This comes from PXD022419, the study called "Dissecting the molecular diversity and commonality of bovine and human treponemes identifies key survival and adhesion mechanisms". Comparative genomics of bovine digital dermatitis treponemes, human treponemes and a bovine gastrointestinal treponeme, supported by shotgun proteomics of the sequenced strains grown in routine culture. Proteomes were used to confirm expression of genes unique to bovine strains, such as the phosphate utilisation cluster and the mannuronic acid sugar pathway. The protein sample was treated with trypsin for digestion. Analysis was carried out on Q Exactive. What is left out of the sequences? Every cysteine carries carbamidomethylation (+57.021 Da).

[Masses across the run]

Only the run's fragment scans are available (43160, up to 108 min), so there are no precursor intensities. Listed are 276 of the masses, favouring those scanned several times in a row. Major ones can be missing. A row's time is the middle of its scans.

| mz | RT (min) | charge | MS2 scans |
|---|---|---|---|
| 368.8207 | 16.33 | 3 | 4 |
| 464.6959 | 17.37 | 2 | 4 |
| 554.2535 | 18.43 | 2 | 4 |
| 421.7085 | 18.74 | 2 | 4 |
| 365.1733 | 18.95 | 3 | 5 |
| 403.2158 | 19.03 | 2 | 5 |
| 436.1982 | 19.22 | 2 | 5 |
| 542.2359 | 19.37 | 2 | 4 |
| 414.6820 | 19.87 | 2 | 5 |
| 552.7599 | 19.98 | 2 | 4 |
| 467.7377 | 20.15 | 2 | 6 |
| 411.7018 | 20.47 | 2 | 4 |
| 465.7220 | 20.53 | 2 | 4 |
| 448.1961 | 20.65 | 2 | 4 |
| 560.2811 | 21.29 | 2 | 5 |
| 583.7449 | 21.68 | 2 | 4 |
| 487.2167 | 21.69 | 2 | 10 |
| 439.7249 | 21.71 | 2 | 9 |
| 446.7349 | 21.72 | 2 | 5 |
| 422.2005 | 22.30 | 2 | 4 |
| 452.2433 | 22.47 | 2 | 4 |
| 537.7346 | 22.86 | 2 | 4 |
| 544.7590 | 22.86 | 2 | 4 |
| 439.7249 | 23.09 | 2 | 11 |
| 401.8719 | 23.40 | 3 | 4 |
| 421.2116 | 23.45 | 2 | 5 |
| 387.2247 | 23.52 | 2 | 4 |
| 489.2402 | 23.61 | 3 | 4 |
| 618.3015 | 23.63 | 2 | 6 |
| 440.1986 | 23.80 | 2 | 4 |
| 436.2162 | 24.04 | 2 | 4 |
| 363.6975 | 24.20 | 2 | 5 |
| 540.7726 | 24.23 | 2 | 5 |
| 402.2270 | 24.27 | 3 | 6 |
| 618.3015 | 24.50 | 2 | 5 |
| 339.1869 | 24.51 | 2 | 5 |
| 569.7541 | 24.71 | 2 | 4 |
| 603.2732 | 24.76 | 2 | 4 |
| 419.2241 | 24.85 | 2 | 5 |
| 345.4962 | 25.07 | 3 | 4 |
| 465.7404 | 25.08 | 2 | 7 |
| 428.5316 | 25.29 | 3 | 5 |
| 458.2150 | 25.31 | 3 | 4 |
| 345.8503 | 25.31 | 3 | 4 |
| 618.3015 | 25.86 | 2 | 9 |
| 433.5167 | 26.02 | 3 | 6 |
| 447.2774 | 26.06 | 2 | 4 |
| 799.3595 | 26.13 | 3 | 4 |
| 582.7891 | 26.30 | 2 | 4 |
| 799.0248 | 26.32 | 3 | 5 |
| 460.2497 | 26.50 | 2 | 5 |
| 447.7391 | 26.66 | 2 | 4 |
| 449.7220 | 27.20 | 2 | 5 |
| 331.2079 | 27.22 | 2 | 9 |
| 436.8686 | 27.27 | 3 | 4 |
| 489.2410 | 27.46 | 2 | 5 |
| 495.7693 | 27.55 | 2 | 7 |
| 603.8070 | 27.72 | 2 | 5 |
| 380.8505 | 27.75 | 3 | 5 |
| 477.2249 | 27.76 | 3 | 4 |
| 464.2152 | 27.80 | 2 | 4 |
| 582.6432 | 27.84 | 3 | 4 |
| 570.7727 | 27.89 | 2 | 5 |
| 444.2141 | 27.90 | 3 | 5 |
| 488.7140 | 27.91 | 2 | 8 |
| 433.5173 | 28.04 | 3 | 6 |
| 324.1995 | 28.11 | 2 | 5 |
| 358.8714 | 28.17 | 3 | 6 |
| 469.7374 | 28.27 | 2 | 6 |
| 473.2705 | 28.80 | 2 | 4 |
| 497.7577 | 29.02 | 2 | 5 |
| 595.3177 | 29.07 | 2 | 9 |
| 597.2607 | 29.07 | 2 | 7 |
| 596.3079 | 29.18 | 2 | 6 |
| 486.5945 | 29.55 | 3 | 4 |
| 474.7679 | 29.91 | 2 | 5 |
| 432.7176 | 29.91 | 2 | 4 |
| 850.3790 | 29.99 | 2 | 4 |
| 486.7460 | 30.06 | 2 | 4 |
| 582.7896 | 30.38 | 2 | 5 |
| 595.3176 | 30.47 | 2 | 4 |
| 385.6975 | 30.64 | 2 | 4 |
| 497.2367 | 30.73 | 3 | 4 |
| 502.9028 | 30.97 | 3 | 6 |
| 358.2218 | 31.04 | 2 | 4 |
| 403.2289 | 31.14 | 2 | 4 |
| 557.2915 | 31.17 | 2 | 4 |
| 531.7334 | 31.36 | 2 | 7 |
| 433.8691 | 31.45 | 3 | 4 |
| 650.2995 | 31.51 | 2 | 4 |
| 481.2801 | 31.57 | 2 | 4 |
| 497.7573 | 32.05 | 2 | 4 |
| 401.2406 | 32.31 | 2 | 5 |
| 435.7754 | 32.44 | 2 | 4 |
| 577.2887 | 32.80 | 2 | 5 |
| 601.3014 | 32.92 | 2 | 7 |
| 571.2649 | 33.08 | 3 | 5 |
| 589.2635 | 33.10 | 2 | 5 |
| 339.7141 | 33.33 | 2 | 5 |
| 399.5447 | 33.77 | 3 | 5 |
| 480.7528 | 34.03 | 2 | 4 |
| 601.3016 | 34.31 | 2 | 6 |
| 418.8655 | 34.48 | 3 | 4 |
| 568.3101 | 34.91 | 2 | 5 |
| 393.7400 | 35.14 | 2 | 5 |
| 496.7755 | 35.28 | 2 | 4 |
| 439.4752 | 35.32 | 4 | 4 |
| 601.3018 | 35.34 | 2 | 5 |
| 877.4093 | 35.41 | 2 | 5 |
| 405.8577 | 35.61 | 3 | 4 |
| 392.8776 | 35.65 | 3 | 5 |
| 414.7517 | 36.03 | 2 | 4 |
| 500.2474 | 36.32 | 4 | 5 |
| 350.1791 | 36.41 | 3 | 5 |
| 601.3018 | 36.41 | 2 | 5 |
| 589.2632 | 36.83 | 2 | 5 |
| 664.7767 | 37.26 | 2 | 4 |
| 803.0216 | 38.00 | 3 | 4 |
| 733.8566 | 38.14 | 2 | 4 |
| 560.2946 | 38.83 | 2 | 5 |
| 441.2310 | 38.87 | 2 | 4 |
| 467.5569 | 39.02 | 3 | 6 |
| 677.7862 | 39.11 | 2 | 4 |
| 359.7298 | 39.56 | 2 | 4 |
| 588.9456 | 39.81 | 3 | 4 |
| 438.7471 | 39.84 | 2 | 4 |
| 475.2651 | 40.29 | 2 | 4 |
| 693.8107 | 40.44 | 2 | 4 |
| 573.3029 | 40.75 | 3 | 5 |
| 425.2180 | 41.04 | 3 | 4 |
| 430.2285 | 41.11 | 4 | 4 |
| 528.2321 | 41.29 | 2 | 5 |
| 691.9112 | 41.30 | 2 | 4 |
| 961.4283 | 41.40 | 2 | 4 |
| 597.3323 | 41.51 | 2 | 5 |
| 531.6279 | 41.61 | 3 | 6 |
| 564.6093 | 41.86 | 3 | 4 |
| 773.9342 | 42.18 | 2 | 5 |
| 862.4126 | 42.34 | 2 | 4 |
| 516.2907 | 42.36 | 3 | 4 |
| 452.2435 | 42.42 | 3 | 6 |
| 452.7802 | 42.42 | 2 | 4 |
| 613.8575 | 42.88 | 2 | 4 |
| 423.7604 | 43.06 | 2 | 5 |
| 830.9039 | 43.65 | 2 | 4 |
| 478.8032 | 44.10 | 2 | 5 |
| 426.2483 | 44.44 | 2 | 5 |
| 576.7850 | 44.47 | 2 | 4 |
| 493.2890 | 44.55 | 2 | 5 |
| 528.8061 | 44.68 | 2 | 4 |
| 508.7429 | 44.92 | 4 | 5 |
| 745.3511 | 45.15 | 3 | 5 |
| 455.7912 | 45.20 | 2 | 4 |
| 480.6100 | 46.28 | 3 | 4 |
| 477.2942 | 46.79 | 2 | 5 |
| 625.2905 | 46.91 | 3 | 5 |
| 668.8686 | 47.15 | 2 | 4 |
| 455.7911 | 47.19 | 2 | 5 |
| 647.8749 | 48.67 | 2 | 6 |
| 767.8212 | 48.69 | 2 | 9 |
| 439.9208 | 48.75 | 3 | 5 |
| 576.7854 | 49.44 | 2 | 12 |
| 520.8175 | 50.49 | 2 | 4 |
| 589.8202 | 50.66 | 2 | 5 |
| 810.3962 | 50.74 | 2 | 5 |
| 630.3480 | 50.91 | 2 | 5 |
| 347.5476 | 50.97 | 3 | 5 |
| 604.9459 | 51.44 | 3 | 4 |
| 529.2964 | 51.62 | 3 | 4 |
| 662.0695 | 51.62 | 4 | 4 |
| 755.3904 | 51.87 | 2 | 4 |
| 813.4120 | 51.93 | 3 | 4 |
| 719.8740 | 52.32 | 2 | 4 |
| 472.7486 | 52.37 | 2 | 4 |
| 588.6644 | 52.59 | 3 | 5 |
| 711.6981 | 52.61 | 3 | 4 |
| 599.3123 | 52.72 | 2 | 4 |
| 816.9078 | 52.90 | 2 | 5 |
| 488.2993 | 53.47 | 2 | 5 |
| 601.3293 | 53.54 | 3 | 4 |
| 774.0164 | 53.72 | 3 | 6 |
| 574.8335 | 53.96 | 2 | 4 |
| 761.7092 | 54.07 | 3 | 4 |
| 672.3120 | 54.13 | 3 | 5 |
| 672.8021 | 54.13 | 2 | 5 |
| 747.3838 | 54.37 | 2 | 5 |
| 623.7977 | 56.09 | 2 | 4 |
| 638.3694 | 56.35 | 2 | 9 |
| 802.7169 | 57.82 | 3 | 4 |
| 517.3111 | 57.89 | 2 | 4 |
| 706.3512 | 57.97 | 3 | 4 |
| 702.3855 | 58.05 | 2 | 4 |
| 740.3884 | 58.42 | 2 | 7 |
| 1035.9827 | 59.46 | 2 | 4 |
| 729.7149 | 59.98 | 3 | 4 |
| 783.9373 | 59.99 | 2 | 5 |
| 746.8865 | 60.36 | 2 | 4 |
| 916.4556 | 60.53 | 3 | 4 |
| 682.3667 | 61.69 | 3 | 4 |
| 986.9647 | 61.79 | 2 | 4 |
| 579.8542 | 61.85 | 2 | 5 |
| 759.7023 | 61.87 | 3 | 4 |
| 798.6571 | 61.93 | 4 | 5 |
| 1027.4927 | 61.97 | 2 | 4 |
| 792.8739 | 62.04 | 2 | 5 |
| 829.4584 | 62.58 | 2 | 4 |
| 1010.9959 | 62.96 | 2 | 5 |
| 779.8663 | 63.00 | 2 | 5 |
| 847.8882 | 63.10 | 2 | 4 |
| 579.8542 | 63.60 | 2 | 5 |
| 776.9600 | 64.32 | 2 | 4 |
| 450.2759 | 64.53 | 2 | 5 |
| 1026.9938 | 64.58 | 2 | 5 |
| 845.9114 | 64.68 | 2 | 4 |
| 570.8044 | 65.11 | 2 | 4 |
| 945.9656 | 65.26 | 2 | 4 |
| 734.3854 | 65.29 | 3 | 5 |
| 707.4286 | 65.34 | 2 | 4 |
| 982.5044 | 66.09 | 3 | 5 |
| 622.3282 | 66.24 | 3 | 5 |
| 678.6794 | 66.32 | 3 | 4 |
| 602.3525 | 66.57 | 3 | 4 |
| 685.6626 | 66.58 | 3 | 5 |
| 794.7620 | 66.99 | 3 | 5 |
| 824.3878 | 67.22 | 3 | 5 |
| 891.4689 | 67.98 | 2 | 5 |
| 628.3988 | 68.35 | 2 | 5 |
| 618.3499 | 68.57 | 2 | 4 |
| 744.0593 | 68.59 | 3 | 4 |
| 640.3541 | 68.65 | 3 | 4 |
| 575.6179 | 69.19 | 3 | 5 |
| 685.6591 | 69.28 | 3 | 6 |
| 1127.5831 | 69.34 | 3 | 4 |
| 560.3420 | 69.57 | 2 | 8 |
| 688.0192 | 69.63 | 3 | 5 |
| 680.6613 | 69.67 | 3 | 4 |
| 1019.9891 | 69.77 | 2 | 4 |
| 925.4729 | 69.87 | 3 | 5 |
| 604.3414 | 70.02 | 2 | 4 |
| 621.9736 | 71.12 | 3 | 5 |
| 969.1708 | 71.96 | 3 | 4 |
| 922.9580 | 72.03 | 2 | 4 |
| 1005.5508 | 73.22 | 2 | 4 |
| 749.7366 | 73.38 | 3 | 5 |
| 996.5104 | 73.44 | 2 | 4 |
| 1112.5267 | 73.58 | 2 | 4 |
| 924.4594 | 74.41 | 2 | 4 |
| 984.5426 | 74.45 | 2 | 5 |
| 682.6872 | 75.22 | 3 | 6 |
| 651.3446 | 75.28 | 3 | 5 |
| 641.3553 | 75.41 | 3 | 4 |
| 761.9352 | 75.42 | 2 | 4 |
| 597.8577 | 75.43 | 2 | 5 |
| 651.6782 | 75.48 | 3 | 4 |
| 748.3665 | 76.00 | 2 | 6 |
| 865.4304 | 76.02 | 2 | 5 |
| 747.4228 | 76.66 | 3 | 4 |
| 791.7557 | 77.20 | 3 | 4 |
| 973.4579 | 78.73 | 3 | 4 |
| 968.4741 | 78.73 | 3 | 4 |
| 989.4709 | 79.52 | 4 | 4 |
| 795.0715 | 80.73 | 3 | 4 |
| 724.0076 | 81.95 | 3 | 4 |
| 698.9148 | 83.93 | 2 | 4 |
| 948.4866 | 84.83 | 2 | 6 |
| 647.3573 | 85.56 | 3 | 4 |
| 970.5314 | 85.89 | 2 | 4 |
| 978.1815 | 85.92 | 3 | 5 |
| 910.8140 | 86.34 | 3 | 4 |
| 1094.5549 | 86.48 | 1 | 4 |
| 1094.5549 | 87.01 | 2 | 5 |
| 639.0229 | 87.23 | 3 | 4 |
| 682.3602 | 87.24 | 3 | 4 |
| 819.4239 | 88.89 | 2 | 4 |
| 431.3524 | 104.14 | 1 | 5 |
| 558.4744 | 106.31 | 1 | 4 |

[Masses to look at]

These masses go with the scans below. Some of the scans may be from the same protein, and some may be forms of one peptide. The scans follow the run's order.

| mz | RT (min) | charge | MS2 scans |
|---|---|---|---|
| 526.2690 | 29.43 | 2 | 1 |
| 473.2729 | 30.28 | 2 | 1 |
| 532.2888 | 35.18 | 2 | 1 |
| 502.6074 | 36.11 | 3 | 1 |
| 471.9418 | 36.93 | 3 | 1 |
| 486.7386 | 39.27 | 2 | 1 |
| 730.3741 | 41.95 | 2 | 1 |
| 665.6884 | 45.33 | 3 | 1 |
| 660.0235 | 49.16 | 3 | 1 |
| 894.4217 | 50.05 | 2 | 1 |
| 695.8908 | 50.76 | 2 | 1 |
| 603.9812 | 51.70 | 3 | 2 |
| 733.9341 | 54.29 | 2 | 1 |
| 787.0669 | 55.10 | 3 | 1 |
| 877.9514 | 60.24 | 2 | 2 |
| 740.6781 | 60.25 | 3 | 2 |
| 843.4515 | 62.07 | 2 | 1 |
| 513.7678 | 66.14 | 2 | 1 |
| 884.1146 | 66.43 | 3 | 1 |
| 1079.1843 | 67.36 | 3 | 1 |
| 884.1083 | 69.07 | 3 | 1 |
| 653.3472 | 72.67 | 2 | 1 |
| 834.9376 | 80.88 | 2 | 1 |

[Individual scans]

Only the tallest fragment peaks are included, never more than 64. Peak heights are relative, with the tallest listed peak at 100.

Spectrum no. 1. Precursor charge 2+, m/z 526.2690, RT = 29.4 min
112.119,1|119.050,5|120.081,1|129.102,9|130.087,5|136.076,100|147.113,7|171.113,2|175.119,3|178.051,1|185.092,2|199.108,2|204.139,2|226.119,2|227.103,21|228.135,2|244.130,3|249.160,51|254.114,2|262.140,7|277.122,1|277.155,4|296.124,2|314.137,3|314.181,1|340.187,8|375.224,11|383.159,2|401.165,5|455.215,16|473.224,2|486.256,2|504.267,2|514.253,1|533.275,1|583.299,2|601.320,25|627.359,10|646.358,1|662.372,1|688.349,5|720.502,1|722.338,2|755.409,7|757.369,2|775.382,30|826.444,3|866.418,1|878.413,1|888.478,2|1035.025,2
Leading candidate: YISSPELDK 0.99
From: Rhodanese domain-containing protein (TPE_1769, S6A0L5, Treponema pedis)
Ions assigned:
m/z 129.102: y1-H2O
m/z 130.087: y1-NH3
m/z 136.076: Y immonium
m/z 147.113: y1
m/z 185.092: internal SP
m/z 199.108: internal PE-CO
m/z 227.103: internal PE
m/z 244.130: y2-H2O
m/z 249.160: a2
m/z 262.140: y2
m/z 277.155: b2
m/z 296.124: internal SPE-H2O
m/z 314.137: internal SPE
m/z 340.187: internal PEL
m/z 375.224: y3
m/z 401.165: internal SSPE
m/z 455.215: internal PELD
m/z 486.256: y4-H2O
m/z 504.267: y4
m/z 601.320: y5
m/z 688.349: y6
m/z 757.369: y7-H2O
m/z 775.382: y7

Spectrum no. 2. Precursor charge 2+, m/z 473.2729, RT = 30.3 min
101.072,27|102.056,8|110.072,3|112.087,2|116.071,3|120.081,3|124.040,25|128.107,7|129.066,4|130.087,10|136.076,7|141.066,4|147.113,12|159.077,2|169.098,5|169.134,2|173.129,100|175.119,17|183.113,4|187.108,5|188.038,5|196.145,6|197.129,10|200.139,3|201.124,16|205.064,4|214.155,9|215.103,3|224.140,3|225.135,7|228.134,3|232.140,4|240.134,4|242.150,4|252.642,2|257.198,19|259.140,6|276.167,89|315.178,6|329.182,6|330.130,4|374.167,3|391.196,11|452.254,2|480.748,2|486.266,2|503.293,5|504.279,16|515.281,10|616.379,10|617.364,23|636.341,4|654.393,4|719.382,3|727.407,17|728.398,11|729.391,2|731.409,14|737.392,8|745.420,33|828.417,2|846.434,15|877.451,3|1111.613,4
Leading candidate: TVQIIDTR 0.99
From: Rhodanese domain-containing protein (TPE_1769, S6A0L5, Treponema pedis)
Ions assigned:
m/z 101.072: Q immonium
m/z 112.087: R-NH3 immonium
m/z 173.129: a2
m/z 175.119: y1
m/z 183.113: b2-H2O
m/z 200.139: internal VQ-CO
m/z 201.124: b2
m/z 214.155: internal QI-CO
m/z 228.134: internal VQ
m/z 242.150: internal QI
m/z 252.642: y4^2+
m/z 259.140: y2-NH3
m/z 276.167: y2
m/z 329.182: b3
m/z 374.167: y3-NH3
m/z 391.196: y3
m/z 486.266: y4-H2O
m/z 504.279: y4
m/z 617.364: y5
m/z 727.407: y6-H2O
m/z 728.398: y6-NH3
m/z 745.420: y6
Likely co-fragmented peptide: VDDLNTLR (2+, m/z 473.26): b2 215.103, b3 330.130, y4 503.293, y5 616.379, y6 731.409, y7 846.434

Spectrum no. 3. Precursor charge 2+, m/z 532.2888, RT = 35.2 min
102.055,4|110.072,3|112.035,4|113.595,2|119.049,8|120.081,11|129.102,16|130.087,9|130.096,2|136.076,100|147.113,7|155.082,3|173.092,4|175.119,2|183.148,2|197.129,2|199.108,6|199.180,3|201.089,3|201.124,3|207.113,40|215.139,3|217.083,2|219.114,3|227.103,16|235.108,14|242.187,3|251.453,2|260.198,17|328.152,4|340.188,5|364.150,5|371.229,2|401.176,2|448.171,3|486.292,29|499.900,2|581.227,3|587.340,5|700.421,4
Leading candidate: YAEITPEIK 0.99
From: DNA polymerase III subunit alpha (dnaE, S5ZTB4, Treponema pedis)
Ions assigned:
m/z 102.055: E immonium
m/z 129.102: y1-H2O
m/z 130.087: y1-NH3
m/z 136.076: Y immonium
m/z 147.113: y1
m/z 173.092: internal AE-CO
m/z 197.129: internal IT-H2O
m/z 199.108: internal TP
m/z 201.089: internal AE
m/z 207.113: a2
m/z 215.139: internal IT
m/z 227.103: internal PE
m/z 235.108: b2
m/z 242.187: y2-H2O
m/z 260.198: y2
m/z 328.152: internal TPE
m/z 340.188: internal PEI
m/z 364.150: b3
m/z 371.229: y3-H2O
m/z 486.292: y4
m/z 587.340: y5
m/z 700.421: y6

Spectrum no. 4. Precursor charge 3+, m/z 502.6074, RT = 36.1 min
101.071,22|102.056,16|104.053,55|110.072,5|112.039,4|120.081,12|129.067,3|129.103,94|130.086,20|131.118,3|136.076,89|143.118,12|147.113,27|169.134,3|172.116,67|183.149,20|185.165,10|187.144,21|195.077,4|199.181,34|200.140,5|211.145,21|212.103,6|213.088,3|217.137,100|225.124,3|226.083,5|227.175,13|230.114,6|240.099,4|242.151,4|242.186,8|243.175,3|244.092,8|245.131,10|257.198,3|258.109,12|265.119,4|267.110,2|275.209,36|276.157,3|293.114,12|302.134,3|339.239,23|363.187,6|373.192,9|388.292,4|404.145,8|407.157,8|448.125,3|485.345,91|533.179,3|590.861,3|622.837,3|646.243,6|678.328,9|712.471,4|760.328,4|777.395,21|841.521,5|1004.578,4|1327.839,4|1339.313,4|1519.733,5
Leading candidate: MIQEYENIPLKK 0.99
From: Rhodanese domain-containing protein (TPE_1769, S6A0L5, Treponema pedis)
Ions assigned:
m/z 101.071: Q immonium
m/z 102.056: E immonium
m/z 104.053: M immonium
m/z 129.103: y1-H2O
m/z 130.086: y1-NH3
m/z 136.076: Y immonium
m/z 147.113: y1
m/z 183.149: internal IP-CO
m/z 211.145: internal IP
m/z 217.137: a2
m/z 226.083: internal EN-H2O
m/z 230.114: internal QE-CO
m/z 240.099: internal QE-H2O
m/z 242.151: internal IQ
m/z 242.186: internal LK
m/z 243.175: y4^2+
m/z 244.092: internal EN
m/z 245.131: b2
m/z 257.198: y2-H2O
m/z 258.109: internal QE
m/z 265.119: internal EY-CO
m/z 275.209: y2
m/z 293.114: internal EY
m/z 339.239: internal PLK
m/z 373.192: b3
m/z 388.292: y3
m/z 407.157: internal YEN
m/z 485.345: y4
m/z 622.837: y10-NH3^2+
m/z 712.471: y6
m/z 841.521: y7
m/z 1004.578: y8

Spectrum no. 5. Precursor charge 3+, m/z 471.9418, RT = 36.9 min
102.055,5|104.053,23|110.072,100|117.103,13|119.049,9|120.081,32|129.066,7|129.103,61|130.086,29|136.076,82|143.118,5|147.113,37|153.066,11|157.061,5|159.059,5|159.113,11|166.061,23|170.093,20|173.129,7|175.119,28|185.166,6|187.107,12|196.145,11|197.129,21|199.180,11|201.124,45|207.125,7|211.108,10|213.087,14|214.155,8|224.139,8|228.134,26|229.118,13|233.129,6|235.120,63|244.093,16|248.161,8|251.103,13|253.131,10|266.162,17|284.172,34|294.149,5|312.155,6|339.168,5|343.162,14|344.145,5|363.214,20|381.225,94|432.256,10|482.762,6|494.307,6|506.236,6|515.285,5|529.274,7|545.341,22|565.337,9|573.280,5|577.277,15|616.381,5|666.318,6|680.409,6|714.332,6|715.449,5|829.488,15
Leading candidate: LIDDKNAVIASVR 0.90
From: Rhodanese domain-containing protein (TPE_1769, S6A0L5, Treponema pedis)
Ions assigned:
m/z 175.119: y1
m/z 199.180: a2
m/z 432.256: y4
m/z 545.341: y5
m/z 715.449: y7
m/z 829.488: y8
Likely co-fragmented peptide: VQDIDYSVIPHK (3+, m/z 471.92): y1 147.113, b2 228.134, y2 284.172, b3 343.162, y3 381.225, y4 494.307, y6 680.409

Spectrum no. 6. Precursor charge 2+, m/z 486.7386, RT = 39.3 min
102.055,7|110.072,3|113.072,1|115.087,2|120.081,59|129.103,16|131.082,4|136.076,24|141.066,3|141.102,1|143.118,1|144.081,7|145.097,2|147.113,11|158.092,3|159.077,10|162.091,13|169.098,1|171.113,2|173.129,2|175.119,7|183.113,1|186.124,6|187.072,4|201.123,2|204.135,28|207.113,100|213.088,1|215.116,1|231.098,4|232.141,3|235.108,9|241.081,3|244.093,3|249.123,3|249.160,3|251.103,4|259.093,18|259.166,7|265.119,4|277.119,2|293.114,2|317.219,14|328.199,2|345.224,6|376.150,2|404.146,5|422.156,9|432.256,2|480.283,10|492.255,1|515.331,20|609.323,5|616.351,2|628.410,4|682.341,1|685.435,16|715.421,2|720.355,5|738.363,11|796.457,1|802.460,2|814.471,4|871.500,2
Leading candidate: SFEEYLGK 0.99
From: Rhodanese domain-containing protein (TPE_1769, S6A0L5, Treponema pedis)
Ions assigned:
m/z 102.055: E immonium
m/z 120.081: F immonium
m/z 129.103: y1-H2O
m/z 136.076: Y immonium
m/z 143.118: internal LG-CO
m/z 147.113: y1
m/z 171.113: internal LG
m/z 186.124: y2-H2O
m/z 204.135: y2
m/z 207.113: a2
m/z 231.098: internal EE-CO
m/z 235.108: b2
m/z 241.081: internal EE-H2O
m/z 249.123: internal FE-CO
m/z 259.093: internal EE
m/z 265.119: internal EY-CO
m/z 277.119: internal FE
m/z 293.114: internal EY
m/z 317.219: y3
m/z 404.146: internal EEY-H2O
m/z 422.156: internal EEY
m/z 480.283: y4
m/z 609.323: y5
m/z 720.355: y6-H2O
m/z 738.363: y6
Likely co-fragmented peptide: TGEGLGIIGR (2+, m/z 486.78): b2 159.077, y1 175.119, y2 232.141, y3 345.224, y5 515.331, y7 685.435, y9 871.500

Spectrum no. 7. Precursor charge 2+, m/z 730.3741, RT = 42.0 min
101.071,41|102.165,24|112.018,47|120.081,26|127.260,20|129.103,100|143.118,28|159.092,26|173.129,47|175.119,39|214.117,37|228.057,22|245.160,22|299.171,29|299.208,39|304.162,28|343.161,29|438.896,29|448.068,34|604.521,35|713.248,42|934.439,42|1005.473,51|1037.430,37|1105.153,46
Leading candidate: GVGLQAATELSEER 0.90
From: DNA polymerase III subunit alpha (dnaE, S5ZTB4, Treponema pedis)
Ions assigned:
m/z 101.071: Q immonium
m/z 129.103: a2
m/z 175.119: y1
m/z 214.117: b3
m/z 299.171: internal GLQ
m/z 304.162: y2
m/z 934.439: y8
m/z 1005.473: y9

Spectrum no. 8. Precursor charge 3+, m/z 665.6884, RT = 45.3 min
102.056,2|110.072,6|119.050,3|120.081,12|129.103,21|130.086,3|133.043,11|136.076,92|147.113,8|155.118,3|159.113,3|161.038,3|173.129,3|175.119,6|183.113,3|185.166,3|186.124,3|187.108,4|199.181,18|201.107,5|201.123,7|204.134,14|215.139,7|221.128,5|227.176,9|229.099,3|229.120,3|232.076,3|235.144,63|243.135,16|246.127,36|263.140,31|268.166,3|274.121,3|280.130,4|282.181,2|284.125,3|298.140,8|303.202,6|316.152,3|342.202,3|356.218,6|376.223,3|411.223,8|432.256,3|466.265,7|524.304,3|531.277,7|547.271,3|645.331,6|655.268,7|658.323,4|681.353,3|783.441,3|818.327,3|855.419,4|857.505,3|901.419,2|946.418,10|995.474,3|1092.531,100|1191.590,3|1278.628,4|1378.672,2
Leading candidate: YVIIEVSVPGEQNEYKK 0.99
From: Rhodanese domain-containing protein (TPE_1769, S6A0L5, Treponema pedis)
Ions assigned:
m/z 102.056: E immonium
m/z 129.103: y1-H2O
m/z 130.086: y1-NH3
m/z 136.076: Y immonium
m/z 147.113: y1
m/z 159.113: internal VS-CO
m/z 187.108: internal VS
m/z 199.181: internal II-CO
m/z 201.123: internal EV-CO
m/z 215.139: internal IE-CO
m/z 227.176: internal II
m/z 229.120: internal EV
m/z 235.144: a2
m/z 243.135: internal IE
m/z 263.140: b2
m/z 284.125: internal PGE
m/z 298.140: internal EVS-H2O
m/z 316.152: internal EVS
m/z 342.202: internal IEV
m/z 356.218: internal IIE
m/z 376.223: b3
m/z 655.268: internal PGEQNE
m/z 681.353: y5
m/z 995.474: y8
m/z 1092.531: y9
m/z 1191.590: y10
m/z 1278.628: y11

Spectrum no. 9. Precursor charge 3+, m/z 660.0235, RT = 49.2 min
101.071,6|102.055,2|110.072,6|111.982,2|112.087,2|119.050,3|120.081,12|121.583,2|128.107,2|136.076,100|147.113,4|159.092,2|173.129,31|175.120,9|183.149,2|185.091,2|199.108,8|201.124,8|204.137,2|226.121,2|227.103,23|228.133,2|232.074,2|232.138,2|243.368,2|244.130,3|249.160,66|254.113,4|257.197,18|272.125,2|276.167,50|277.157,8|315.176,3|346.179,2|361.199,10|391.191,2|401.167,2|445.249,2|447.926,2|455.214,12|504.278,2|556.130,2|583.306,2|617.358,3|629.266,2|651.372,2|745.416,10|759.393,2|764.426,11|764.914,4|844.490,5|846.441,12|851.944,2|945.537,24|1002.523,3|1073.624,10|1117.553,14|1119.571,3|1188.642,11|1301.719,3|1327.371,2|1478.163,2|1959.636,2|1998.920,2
Compared with scan 1, this peptide measures about 926.53 Da heavier. Recurring here: that scan's b2. Shifted by that mass: scan 1's y1 to 1073.624 (y9 here), y2 to 1188.642 (y10 here).
Leading candidate: YISSPELDKTVQIIDTR 0.99
From: Rhodanese domain-containing protein (TPE_1769, S6A0L5, Treponema pedis)
Ions assigned:
m/z 101.071: Q immonium
m/z 102.055: E immonium
m/z 112.087: R-NH3 immonium
m/z 136.076: Y immonium
m/z 173.129: internal IS-CO
m/z 175.120: y1
m/z 185.091: internal SP
m/z 199.108: internal PE-CO
m/z 201.124: internal IS
m/z 227.103: internal PE
m/z 228.133: internal VQ
m/z 244.130: y4-NH3^2+
m/z 249.160: a2
m/z 254.113: internal SSP-H2O
m/z 272.125: internal SSP
m/z 276.167: y2
m/z 277.157: b2
m/z 346.179: b3-H2O
m/z 391.191: y3
m/z 401.167: internal SSPE
m/z 455.214: internal PELD
m/z 504.278: y4
m/z 583.306: internal PELDK
m/z 617.358: y5
m/z 651.372: y11^2+
m/z 745.416: y6
m/z 764.426: y13^2+
m/z 844.490: y7
m/z 851.944: b15^2+
m/z 945.537: y8
m/z 1073.624: y9
m/z 1117.553: b10-NH3
m/z 1188.642: y10
m/z 1301.719: y11

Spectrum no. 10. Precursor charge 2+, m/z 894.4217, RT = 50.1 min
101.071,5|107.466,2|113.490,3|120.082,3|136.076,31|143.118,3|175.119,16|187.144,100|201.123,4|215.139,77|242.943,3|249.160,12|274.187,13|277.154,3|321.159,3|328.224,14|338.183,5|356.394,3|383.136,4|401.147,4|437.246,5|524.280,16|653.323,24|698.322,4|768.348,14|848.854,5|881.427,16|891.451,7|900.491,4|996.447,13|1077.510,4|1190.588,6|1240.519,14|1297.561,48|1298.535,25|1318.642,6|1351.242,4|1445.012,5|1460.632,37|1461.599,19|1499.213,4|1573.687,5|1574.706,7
Leading candidate: TIIYGDEDLDESVYR 0.99
From: Rhodanese domain-containing protein (TPE_1769, S6A0L5, Treponema pedis)
Ions assigned:
m/z 136.076: Y immonium
m/z 175.119: y1
m/z 187.144: a2
m/z 215.139: b2
m/z 249.160: internal IY-CO
m/z 277.154: internal IY
m/z 321.159: y2-NH3
m/z 328.224: b3
m/z 338.183: y2
m/z 437.246: y3
m/z 524.280: y4
m/z 653.323: y5
m/z 768.348: y6
m/z 881.427: y7
m/z 996.447: y8
m/z 1240.519: y10
m/z 1297.561: y11
m/z 1460.632: y12
m/z 1573.687: y13

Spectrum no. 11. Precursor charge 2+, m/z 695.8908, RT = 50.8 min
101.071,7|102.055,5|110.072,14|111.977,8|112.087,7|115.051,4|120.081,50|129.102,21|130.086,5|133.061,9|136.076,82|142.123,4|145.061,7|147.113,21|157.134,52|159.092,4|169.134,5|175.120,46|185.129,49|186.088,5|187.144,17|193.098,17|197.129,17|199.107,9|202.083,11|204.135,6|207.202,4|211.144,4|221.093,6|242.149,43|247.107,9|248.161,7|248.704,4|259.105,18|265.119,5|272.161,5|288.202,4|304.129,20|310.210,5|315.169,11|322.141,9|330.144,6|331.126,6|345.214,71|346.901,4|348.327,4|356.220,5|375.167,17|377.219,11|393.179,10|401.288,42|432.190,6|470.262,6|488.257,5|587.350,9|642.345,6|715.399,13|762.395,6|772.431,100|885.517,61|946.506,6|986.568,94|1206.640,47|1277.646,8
Leading candidate: IAGYTLGQADILR 0.99
From: DNA polymerase III subunit alpha (dnaE, S5ZTB4, Treponema pedis)
Ions assigned:
m/z 101.071: Q immonium
m/z 112.087: R-NH3 immonium
m/z 136.076: Y immonium
m/z 157.134: a2
m/z 175.120: y1
m/z 185.129: b2
m/z 186.088: internal GQ
m/z 193.098: internal GY-CO
m/z 221.093: internal GY
m/z 242.149: b3
m/z 247.107: internal YT-H2O
m/z 265.119: internal YT
m/z 272.161: internal TLG
m/z 288.202: y2
m/z 304.129: internal GYT-H2O
m/z 322.141: internal GYT
m/z 393.179: internal AGYT
m/z 401.288: y3
m/z 488.257: b5-H2O
m/z 587.350: y5
m/z 715.399: y6
m/z 772.431: y7
m/z 885.517: y8
m/z 986.568: y9
m/z 1206.640: y11

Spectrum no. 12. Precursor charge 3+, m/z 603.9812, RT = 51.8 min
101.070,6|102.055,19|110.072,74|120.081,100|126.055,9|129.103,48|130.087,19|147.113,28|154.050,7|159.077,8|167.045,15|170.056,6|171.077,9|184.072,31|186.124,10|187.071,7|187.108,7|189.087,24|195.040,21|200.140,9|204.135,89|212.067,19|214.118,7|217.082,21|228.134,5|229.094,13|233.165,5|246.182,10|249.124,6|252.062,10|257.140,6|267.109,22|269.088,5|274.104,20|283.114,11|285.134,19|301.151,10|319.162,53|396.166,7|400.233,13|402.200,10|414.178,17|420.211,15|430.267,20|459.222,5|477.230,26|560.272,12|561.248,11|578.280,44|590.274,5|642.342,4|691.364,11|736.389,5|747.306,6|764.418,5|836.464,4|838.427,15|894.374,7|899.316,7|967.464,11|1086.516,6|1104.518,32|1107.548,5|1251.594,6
Leading candidate: GAVNLFTDDINHIAGPR 0.90
From: Rhodanese domain-containing protein (TPE_1769, S6A0L5, Treponema pedis)
Ions assigned:
m/z 101.070: a2
m/z 110.072: H immonium
m/z 120.081: F immonium
m/z 200.140: a3
m/z 228.134: b3
m/z 400.233: y4
m/z 764.418: y7
m/z 1107.548: y10

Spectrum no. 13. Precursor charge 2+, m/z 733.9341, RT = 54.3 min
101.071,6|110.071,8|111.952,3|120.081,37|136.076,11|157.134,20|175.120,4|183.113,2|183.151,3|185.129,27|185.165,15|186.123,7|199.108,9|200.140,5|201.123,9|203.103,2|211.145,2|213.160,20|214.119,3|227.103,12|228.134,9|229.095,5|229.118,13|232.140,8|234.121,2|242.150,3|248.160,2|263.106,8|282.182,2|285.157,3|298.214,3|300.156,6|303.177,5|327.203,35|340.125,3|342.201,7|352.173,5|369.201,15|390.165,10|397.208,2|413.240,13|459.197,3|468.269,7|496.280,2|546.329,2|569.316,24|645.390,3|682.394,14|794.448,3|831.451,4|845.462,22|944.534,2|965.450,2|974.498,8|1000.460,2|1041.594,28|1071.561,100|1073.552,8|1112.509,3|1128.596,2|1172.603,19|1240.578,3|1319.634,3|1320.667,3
Leading candidate: VLNVPLADVNAITK 0.99
From: DNA polymerase III subunit alpha (dnaE, S5ZTB4, Treponema pedis)
Ions assigned:
m/z 185.165: a2
m/z 213.160: b2
m/z 248.160: y2
m/z 327.203: b3
m/z 546.329: y5
m/z 645.390: y6
m/z 831.451: y8
m/z 944.534: y9
m/z 1041.594: y10
Likely co-fragmented peptide: LAIDIQNNFTPEYITVHGR (3+, m/z 734.39): y1 175.120, b2 185.129, y2 232.140, b3 298.214, y3 369.201, b4 413.240, y4 468.269, y5 569.316, y6 682.394, y7 845.462, y8 974.498, y9 1071.561, y10 1172.603

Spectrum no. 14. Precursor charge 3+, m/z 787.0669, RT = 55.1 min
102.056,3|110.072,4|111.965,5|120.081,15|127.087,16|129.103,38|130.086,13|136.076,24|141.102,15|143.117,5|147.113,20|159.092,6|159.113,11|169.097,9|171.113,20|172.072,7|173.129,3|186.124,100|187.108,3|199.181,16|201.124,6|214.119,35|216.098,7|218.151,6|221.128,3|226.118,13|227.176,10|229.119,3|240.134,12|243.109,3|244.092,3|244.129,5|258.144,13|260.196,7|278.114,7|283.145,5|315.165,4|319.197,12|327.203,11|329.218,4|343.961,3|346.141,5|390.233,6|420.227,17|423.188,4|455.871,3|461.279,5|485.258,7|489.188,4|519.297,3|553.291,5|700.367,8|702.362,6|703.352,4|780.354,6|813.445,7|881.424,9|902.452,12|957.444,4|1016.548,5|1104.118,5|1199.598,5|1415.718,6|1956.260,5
Leading candidate: NVLENTGIDKDTM[Oxidation]VIFYATAK 0.99
From: Rhodanese domain-containing protein (TPE_1769, S6A0L5, Treponema pedis)
Ions assigned:
m/z 102.056: E immonium
m/z 120.081: F immonium
m/z 129.103: y1-H2O
m/z 130.086: y1-NH3
m/z 136.076: Y immonium
m/z 143.117: internal GI-CO
m/z 147.113: y1
m/z 171.113: internal GI
m/z 186.124: a2
m/z 187.108: y4-NH3^2+
m/z 201.124: y2-NH3
m/z 214.119: b2
m/z 216.098: internal NT
m/z 218.151: y2
m/z 229.119: internal ID
m/z 244.092: internal EN
m/z 244.129: internal DK
m/z 319.197: y3
m/z 327.203: b3
m/z 390.233: y4
m/z 553.291: y5
m/z 700.367: y6
m/z 702.362: y12^2+
m/z 813.445: y7
m/z 1199.598: b11

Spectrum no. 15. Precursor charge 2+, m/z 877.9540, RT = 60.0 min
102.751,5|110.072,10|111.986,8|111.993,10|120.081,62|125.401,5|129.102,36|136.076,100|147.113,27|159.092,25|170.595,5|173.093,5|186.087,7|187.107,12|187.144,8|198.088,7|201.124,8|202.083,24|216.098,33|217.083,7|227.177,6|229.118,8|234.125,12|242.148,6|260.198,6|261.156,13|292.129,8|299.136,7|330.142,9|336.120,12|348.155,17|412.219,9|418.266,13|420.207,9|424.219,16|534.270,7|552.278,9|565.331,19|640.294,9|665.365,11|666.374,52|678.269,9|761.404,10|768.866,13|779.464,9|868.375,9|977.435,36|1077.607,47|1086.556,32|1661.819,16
Leading candidate: YGDENVGQIITFGTLK 0.99
From: DNA polymerase III subunit alpha (dnaE, S5ZTB4, Treponema pedis)
Ions assigned:
m/z 120.081: F immonium
m/z 129.102: y1-H2O
m/z 136.076: Y immonium
m/z 147.113: y1
m/z 260.198: y2
m/z 336.120: b3
m/z 418.266: y4
m/z 565.331: y5
m/z 666.374: y6
m/z 678.269: b6
m/z 779.464: y7

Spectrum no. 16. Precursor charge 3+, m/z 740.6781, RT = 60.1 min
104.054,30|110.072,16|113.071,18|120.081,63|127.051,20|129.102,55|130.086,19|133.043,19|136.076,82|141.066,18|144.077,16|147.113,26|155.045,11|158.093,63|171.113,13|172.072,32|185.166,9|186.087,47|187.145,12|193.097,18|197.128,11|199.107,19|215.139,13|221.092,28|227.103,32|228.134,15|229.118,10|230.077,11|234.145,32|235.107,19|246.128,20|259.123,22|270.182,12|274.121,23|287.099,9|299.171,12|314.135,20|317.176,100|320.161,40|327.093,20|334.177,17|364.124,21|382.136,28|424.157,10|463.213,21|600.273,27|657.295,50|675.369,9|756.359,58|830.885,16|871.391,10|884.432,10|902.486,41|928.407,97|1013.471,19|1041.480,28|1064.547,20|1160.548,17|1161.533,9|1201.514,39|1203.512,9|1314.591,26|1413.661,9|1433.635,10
Leading candidate: NAIDFPESWFEYETDKTK 0.90
From: Rhodanese domain-containing protein (TPE_1769, S6A0L5, Treponema pedis)
Ions assigned:
m/z 120.081: F immonium
m/z 129.102: y1-H2O
m/z 130.086: y1-NH3
m/z 136.076: Y immonium
m/z 147.113: y1
m/z 158.093: a2
m/z 186.087: b2
m/z 299.171: b3
m/z 314.135: internal PES
m/z 884.432: y7
m/z 1013.471: y8
m/z 1160.548: y9

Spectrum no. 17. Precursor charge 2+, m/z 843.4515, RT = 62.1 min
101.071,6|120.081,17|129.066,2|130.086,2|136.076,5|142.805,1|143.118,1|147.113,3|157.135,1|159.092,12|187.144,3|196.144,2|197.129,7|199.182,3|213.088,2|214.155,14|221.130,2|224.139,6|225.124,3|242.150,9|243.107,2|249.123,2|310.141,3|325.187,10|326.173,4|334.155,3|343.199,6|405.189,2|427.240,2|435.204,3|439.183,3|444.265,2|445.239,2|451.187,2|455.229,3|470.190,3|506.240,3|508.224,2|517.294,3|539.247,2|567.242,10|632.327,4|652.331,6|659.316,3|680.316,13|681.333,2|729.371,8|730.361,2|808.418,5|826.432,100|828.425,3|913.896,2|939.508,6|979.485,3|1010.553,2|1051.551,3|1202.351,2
Leading candidate: QLTFWALPPDEQIK 0.99
From: Rhodanese domain-containing protein (TPE_1769, S6A0L5, Treponema pedis)
Ions assigned:
m/z 101.071: a1
m/z 120.081: F immonium
m/z 130.086: y1-NH3
m/z 147.113: y1
m/z 159.092: W immonium
m/z 213.088: internal PD
m/z 214.155: a2
m/z 221.130: internal TF-CO
m/z 224.139: b2-H2O
m/z 225.124: b2-NH3
m/z 242.150: b2
m/z 249.123: internal TF
m/z 310.141: internal PPD
m/z 325.187: b3-H2O
m/z 326.173: b3-NH3
m/z 334.155: internal FW
m/z 343.199: b3
m/z 405.189: internal FWA
m/z 435.204: internal TFW
m/z 439.183: internal PPDE
m/z 470.190: internal PDEQ
m/z 506.240: internal TFWA
m/z 517.294: y4
m/z 567.242: internal PPDEQ
m/z 632.327: y5
m/z 659.316: b5-NH3
m/z 730.361: b6-NH3
m/z 808.418: y7-H2O
m/z 826.432: y7
m/z 939.508: y8
m/z 1010.553: y9

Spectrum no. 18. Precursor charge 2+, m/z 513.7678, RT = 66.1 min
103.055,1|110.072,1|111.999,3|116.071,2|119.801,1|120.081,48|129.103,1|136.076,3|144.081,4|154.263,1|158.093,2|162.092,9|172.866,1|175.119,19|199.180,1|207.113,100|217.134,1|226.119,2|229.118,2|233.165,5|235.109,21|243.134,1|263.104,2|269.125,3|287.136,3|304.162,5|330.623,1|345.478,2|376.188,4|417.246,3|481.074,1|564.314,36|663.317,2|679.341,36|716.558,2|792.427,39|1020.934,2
Leading candidate: SFLDFLER 0.99
From: DNA polymerase III subunit alpha (dnaE, S5ZTB4, Treponema pedis)
Ions assigned:
m/z 120.081: F immonium
m/z 158.093: y1-NH3
m/z 175.119: y1
m/z 207.113: a2
m/z 229.118: internal LD
m/z 235.109: b2
m/z 243.134: internal LE
m/z 263.104: internal DF
m/z 287.136: y2-NH3
m/z 304.162: y2
m/z 376.188: internal FLD
m/z 417.246: y3
m/z 564.314: y4
m/z 679.341: y5
m/z 792.427: y6

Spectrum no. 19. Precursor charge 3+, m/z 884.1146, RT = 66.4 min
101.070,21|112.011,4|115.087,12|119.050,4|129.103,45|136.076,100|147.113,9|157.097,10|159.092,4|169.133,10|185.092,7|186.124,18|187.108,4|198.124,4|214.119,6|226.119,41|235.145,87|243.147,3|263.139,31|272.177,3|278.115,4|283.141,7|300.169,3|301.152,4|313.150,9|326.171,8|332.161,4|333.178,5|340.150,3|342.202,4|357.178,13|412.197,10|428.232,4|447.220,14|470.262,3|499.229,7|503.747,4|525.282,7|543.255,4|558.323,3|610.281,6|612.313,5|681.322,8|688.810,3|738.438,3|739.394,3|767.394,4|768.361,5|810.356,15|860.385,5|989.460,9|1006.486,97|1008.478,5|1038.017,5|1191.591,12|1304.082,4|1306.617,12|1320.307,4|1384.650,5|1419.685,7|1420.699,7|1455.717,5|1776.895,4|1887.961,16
Leading candidate: YVSPQWLQDLIDGKPVEAYNGEK via the M+1 peak 0.99
From: Rhodanese domain-containing protein (TPE_1769, S6A0L5, Treponema pedis)
Ions assigned:
m/z 101.070: Q immonium
m/z 129.103: y1-H2O
m/z 136.076: Y immonium
m/z 147.113: y1
m/z 157.097: internal SP-CO
m/z 159.092: W immonium
m/z 185.092: internal SP
m/z 186.124: internal GK
m/z 187.108: internal VS
m/z 198.124: internal PQ-CO
m/z 226.119: internal PQ
m/z 235.145: a2
m/z 263.139: b2
m/z 272.177: internal WL-CO
m/z 278.115: internal YN
m/z 300.169: internal WL
m/z 301.152: internal DGK
m/z 313.150: internal SPQ
m/z 326.171: internal PVE
m/z 332.161: b3-H2O
m/z 333.178: y3
m/z 342.202: internal DLI
m/z 357.178: internal LQD
m/z 412.197: internal PQW
m/z 447.220: b4
m/z 470.262: internal LQDL
m/z 499.229: internal SPQW
m/z 503.747: y9^2+
m/z 525.282: internal PQWL
m/z 543.255: internal WLQD
m/z 610.281: y5
m/z 681.322: y6
m/z 768.361: internal PQWLQD
m/z 810.356: y7
m/z 989.460: y9-NH3
m/z 1006.486: y9
m/z 1038.017: y18^2+
m/z 1191.591: y11
m/z 1306.617: y12
m/z 1419.685: y13
m/z 1420.699: y13 13C

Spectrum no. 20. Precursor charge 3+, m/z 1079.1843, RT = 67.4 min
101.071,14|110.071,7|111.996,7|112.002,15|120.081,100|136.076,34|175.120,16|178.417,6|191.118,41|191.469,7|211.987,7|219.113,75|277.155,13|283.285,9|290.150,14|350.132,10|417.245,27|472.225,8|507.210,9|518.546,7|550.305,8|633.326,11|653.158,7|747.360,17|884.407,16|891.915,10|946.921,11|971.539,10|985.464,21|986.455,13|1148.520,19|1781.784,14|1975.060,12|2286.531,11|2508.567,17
Leading candidate: FAAQGFSDLYILQGGLNEYYTHNTDLER 0.90
From: Rhodanese domain-containing protein (TPE_1769, S6A0L5, Treponema pedis)
Ions assigned:
m/z 101.071: Q immonium
m/z 110.071: H immonium
m/z 120.081: F immonium
m/z 136.076: Y immonium
m/z 175.120: y1
m/z 191.118: a2
m/z 219.113: b2
m/z 277.155: internal LY
m/z 290.150: b3
m/z 350.132: internal FSD
m/z 417.245: y3
m/z 633.326: y5
m/z 747.360: y6
m/z 884.407: y7
m/z 946.921: y16-NH3^2+
m/z 985.464: y8
m/z 1148.520: y9
m/z 1781.784: y15

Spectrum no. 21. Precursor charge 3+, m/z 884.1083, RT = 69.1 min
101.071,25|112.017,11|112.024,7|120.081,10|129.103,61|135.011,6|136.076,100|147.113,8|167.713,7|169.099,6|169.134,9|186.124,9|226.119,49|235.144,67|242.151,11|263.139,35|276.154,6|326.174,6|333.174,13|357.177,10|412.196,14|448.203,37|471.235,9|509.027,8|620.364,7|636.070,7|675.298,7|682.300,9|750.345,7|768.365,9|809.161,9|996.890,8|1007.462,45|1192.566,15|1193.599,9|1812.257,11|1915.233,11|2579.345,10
Leading candidate: YVSPQWLQDLIDGKPVEAYN[Deamidated]GEK 0.90
From: Rhodanese domain-containing protein (TPE_1769, S6A0L5, Treponema pedis)
Ions assigned:
m/z 101.071: Q immonium
m/z 129.103: y1-H2O
m/z 136.076: Y immonium
m/z 147.113: y1
m/z 186.124: internal GK
m/z 226.119: internal PQ
m/z 235.144: a2
m/z 242.151: internal LQ
m/z 263.139: b2
m/z 276.154: y2
m/z 333.174: y3
m/z 357.177: internal LQD
m/z 412.196: internal PQW
m/z 448.203: y4
m/z 675.298: internal PVEAYN[Deamidated]
m/z 682.300: y6
m/z 768.365: internal PQWLQD
m/z 1007.462: y9
m/z 1192.566: y11

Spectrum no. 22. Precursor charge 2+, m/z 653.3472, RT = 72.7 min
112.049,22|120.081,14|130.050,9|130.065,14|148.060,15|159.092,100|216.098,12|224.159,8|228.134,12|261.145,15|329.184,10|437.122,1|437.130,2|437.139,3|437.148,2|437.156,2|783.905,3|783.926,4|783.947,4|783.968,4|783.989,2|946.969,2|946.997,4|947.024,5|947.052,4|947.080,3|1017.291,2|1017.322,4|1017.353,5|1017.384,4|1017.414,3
Leading candidate: VQFGVSQIWLE 0.55 / anything else 0.45
From: DNA polymerase III subunit alpha (dnaE, S5ZTB4, Treponema pedis), if the peptide is right
Ions assigned:
m/z 120.081: F immonium
m/z 130.050: y1-H2O
m/z 148.060: y1
m/z 159.092: W immonium
m/z 216.098: internal SQ
m/z 228.134: b2
m/z 261.145: y2
m/z 329.184: internal SQI

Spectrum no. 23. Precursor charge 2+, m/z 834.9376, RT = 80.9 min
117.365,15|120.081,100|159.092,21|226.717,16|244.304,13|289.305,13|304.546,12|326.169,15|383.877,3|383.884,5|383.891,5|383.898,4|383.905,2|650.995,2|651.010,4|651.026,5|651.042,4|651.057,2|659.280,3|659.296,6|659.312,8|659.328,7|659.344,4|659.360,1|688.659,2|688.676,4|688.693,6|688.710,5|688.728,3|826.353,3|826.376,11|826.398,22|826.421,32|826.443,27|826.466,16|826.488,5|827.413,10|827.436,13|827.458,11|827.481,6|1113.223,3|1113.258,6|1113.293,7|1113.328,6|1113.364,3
Leading candidate: [Gln->pyro-Glu]-QLTFWALPPDEQIK 0.60 / anything else 0.40
From: Rhodanese domain-containing protein (TPE_1769, S6A0L5, Treponema pedis), if the peptide is right
Ions assigned:
m/z 120.081: F immonium
m/z 159.092: W immonium
m/z 326.169: b3
m/z 659.312: b5
m/z 826.421: y7

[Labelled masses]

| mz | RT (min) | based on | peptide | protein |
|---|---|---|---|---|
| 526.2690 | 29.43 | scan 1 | YISSPELDK | Rhodanese domain-containing protein (S6A0L5) |
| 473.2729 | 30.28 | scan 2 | TVQIIDTR | Rhodanese domain-containing protein (S6A0L5) |
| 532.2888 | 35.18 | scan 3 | YAEITPEIK | dnaE |
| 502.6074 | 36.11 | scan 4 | MIQEYENIPLKK | Rhodanese domain-containing protein (S6A0L5) |
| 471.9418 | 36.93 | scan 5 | LIDDKNAVIASVR | Rhodanese domain-containing protein (S6A0L5) |
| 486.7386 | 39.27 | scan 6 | SFEEYLGK | Rhodanese domain-containing protein (S6A0L5) |
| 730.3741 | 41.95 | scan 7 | GVGLQAATELSEER | dnaE |
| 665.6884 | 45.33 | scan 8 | YVIIEVSVPGEQNEYKK | Rhodanese domain-containing protein (S6A0L5) |
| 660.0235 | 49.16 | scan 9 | YISSPELDKTVQIIDTR | Rhodanese domain-containing protein (S6A0L5) |
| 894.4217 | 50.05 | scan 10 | TIIYGDEDLDESVYR | Rhodanese domain-containing protein (S6A0L5) |
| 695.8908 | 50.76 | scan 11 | IAGYTLGQADILR | dnaE |
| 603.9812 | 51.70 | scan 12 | GAVNLFTDDINHIAGPR | Rhodanese domain-containing protein (S6A0L5) |
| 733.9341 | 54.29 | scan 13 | VLNVPLADVNAITK | dnaE |
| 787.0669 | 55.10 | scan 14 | NVLENTGIDKDTM[Oxidation]VIFYATAK | Rhodanese domain-containing protein (S6A0L5) |
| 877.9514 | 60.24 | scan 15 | YGDENVGQIITFGTLK | dnaE |
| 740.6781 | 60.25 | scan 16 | NAIDFPESWFEYETDKTK | Rhodanese domain-containing protein (S6A0L5) |
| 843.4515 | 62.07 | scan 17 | QLTFWALPPDEQIK | Rhodanese domain-containing protein (S6A0L5) |
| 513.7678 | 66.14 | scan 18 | SFLDFLER | dnaE |
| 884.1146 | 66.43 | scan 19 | YVSPQWLQDLIDGKPVEAYNGEK via the M+1 peak | Rhodanese domain-containing protein (S6A0L5) |
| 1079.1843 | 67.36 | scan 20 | FAAQGFSDLYILQGGLNEYYTHNTDLER | Rhodanese domain-containing protein (S6A0L5) |
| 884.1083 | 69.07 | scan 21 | YVSPQWLQDLIDGKPVEAYN[Deamidated]GEK | Rhodanese domain-containing protein (S6A0L5) |
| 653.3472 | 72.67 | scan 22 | VQFGVSQIWLE (uncertain) | dnaE, if the peptide is right |
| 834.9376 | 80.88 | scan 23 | [Gln->pyro-Glu]-QLTFWALPPDEQIK (uncertain) | Rhodanese domain-containing protein (S6A0L5), if the peptide is right |

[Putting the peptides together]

- Scans 1, 2, 4, 5, 6, 8, 9, 10, 12, 14, 16, 17, 19, 20 and 21: 14 peptides of Rhodanese domain-containing protein (TPE_1769, S6A0L5, Treponema pedis). These scans cover residues 41-57, 77-94, 110-124, 126-153, 160-199, 204-267 and 336-356 of its 479 residues. Scan 23 may belong here too.
- Scans 3, 7, 11, 13, 15 and 18: 6 peptides of DNA polymerase III subunit alpha (dnaE, S5ZTB4, Treponema pedis). These scans cover residues 313-321, 421-436, 447-460, 692-704, 835-848 and 856-863 of its 1149 residues. Scan 22 may belong here too.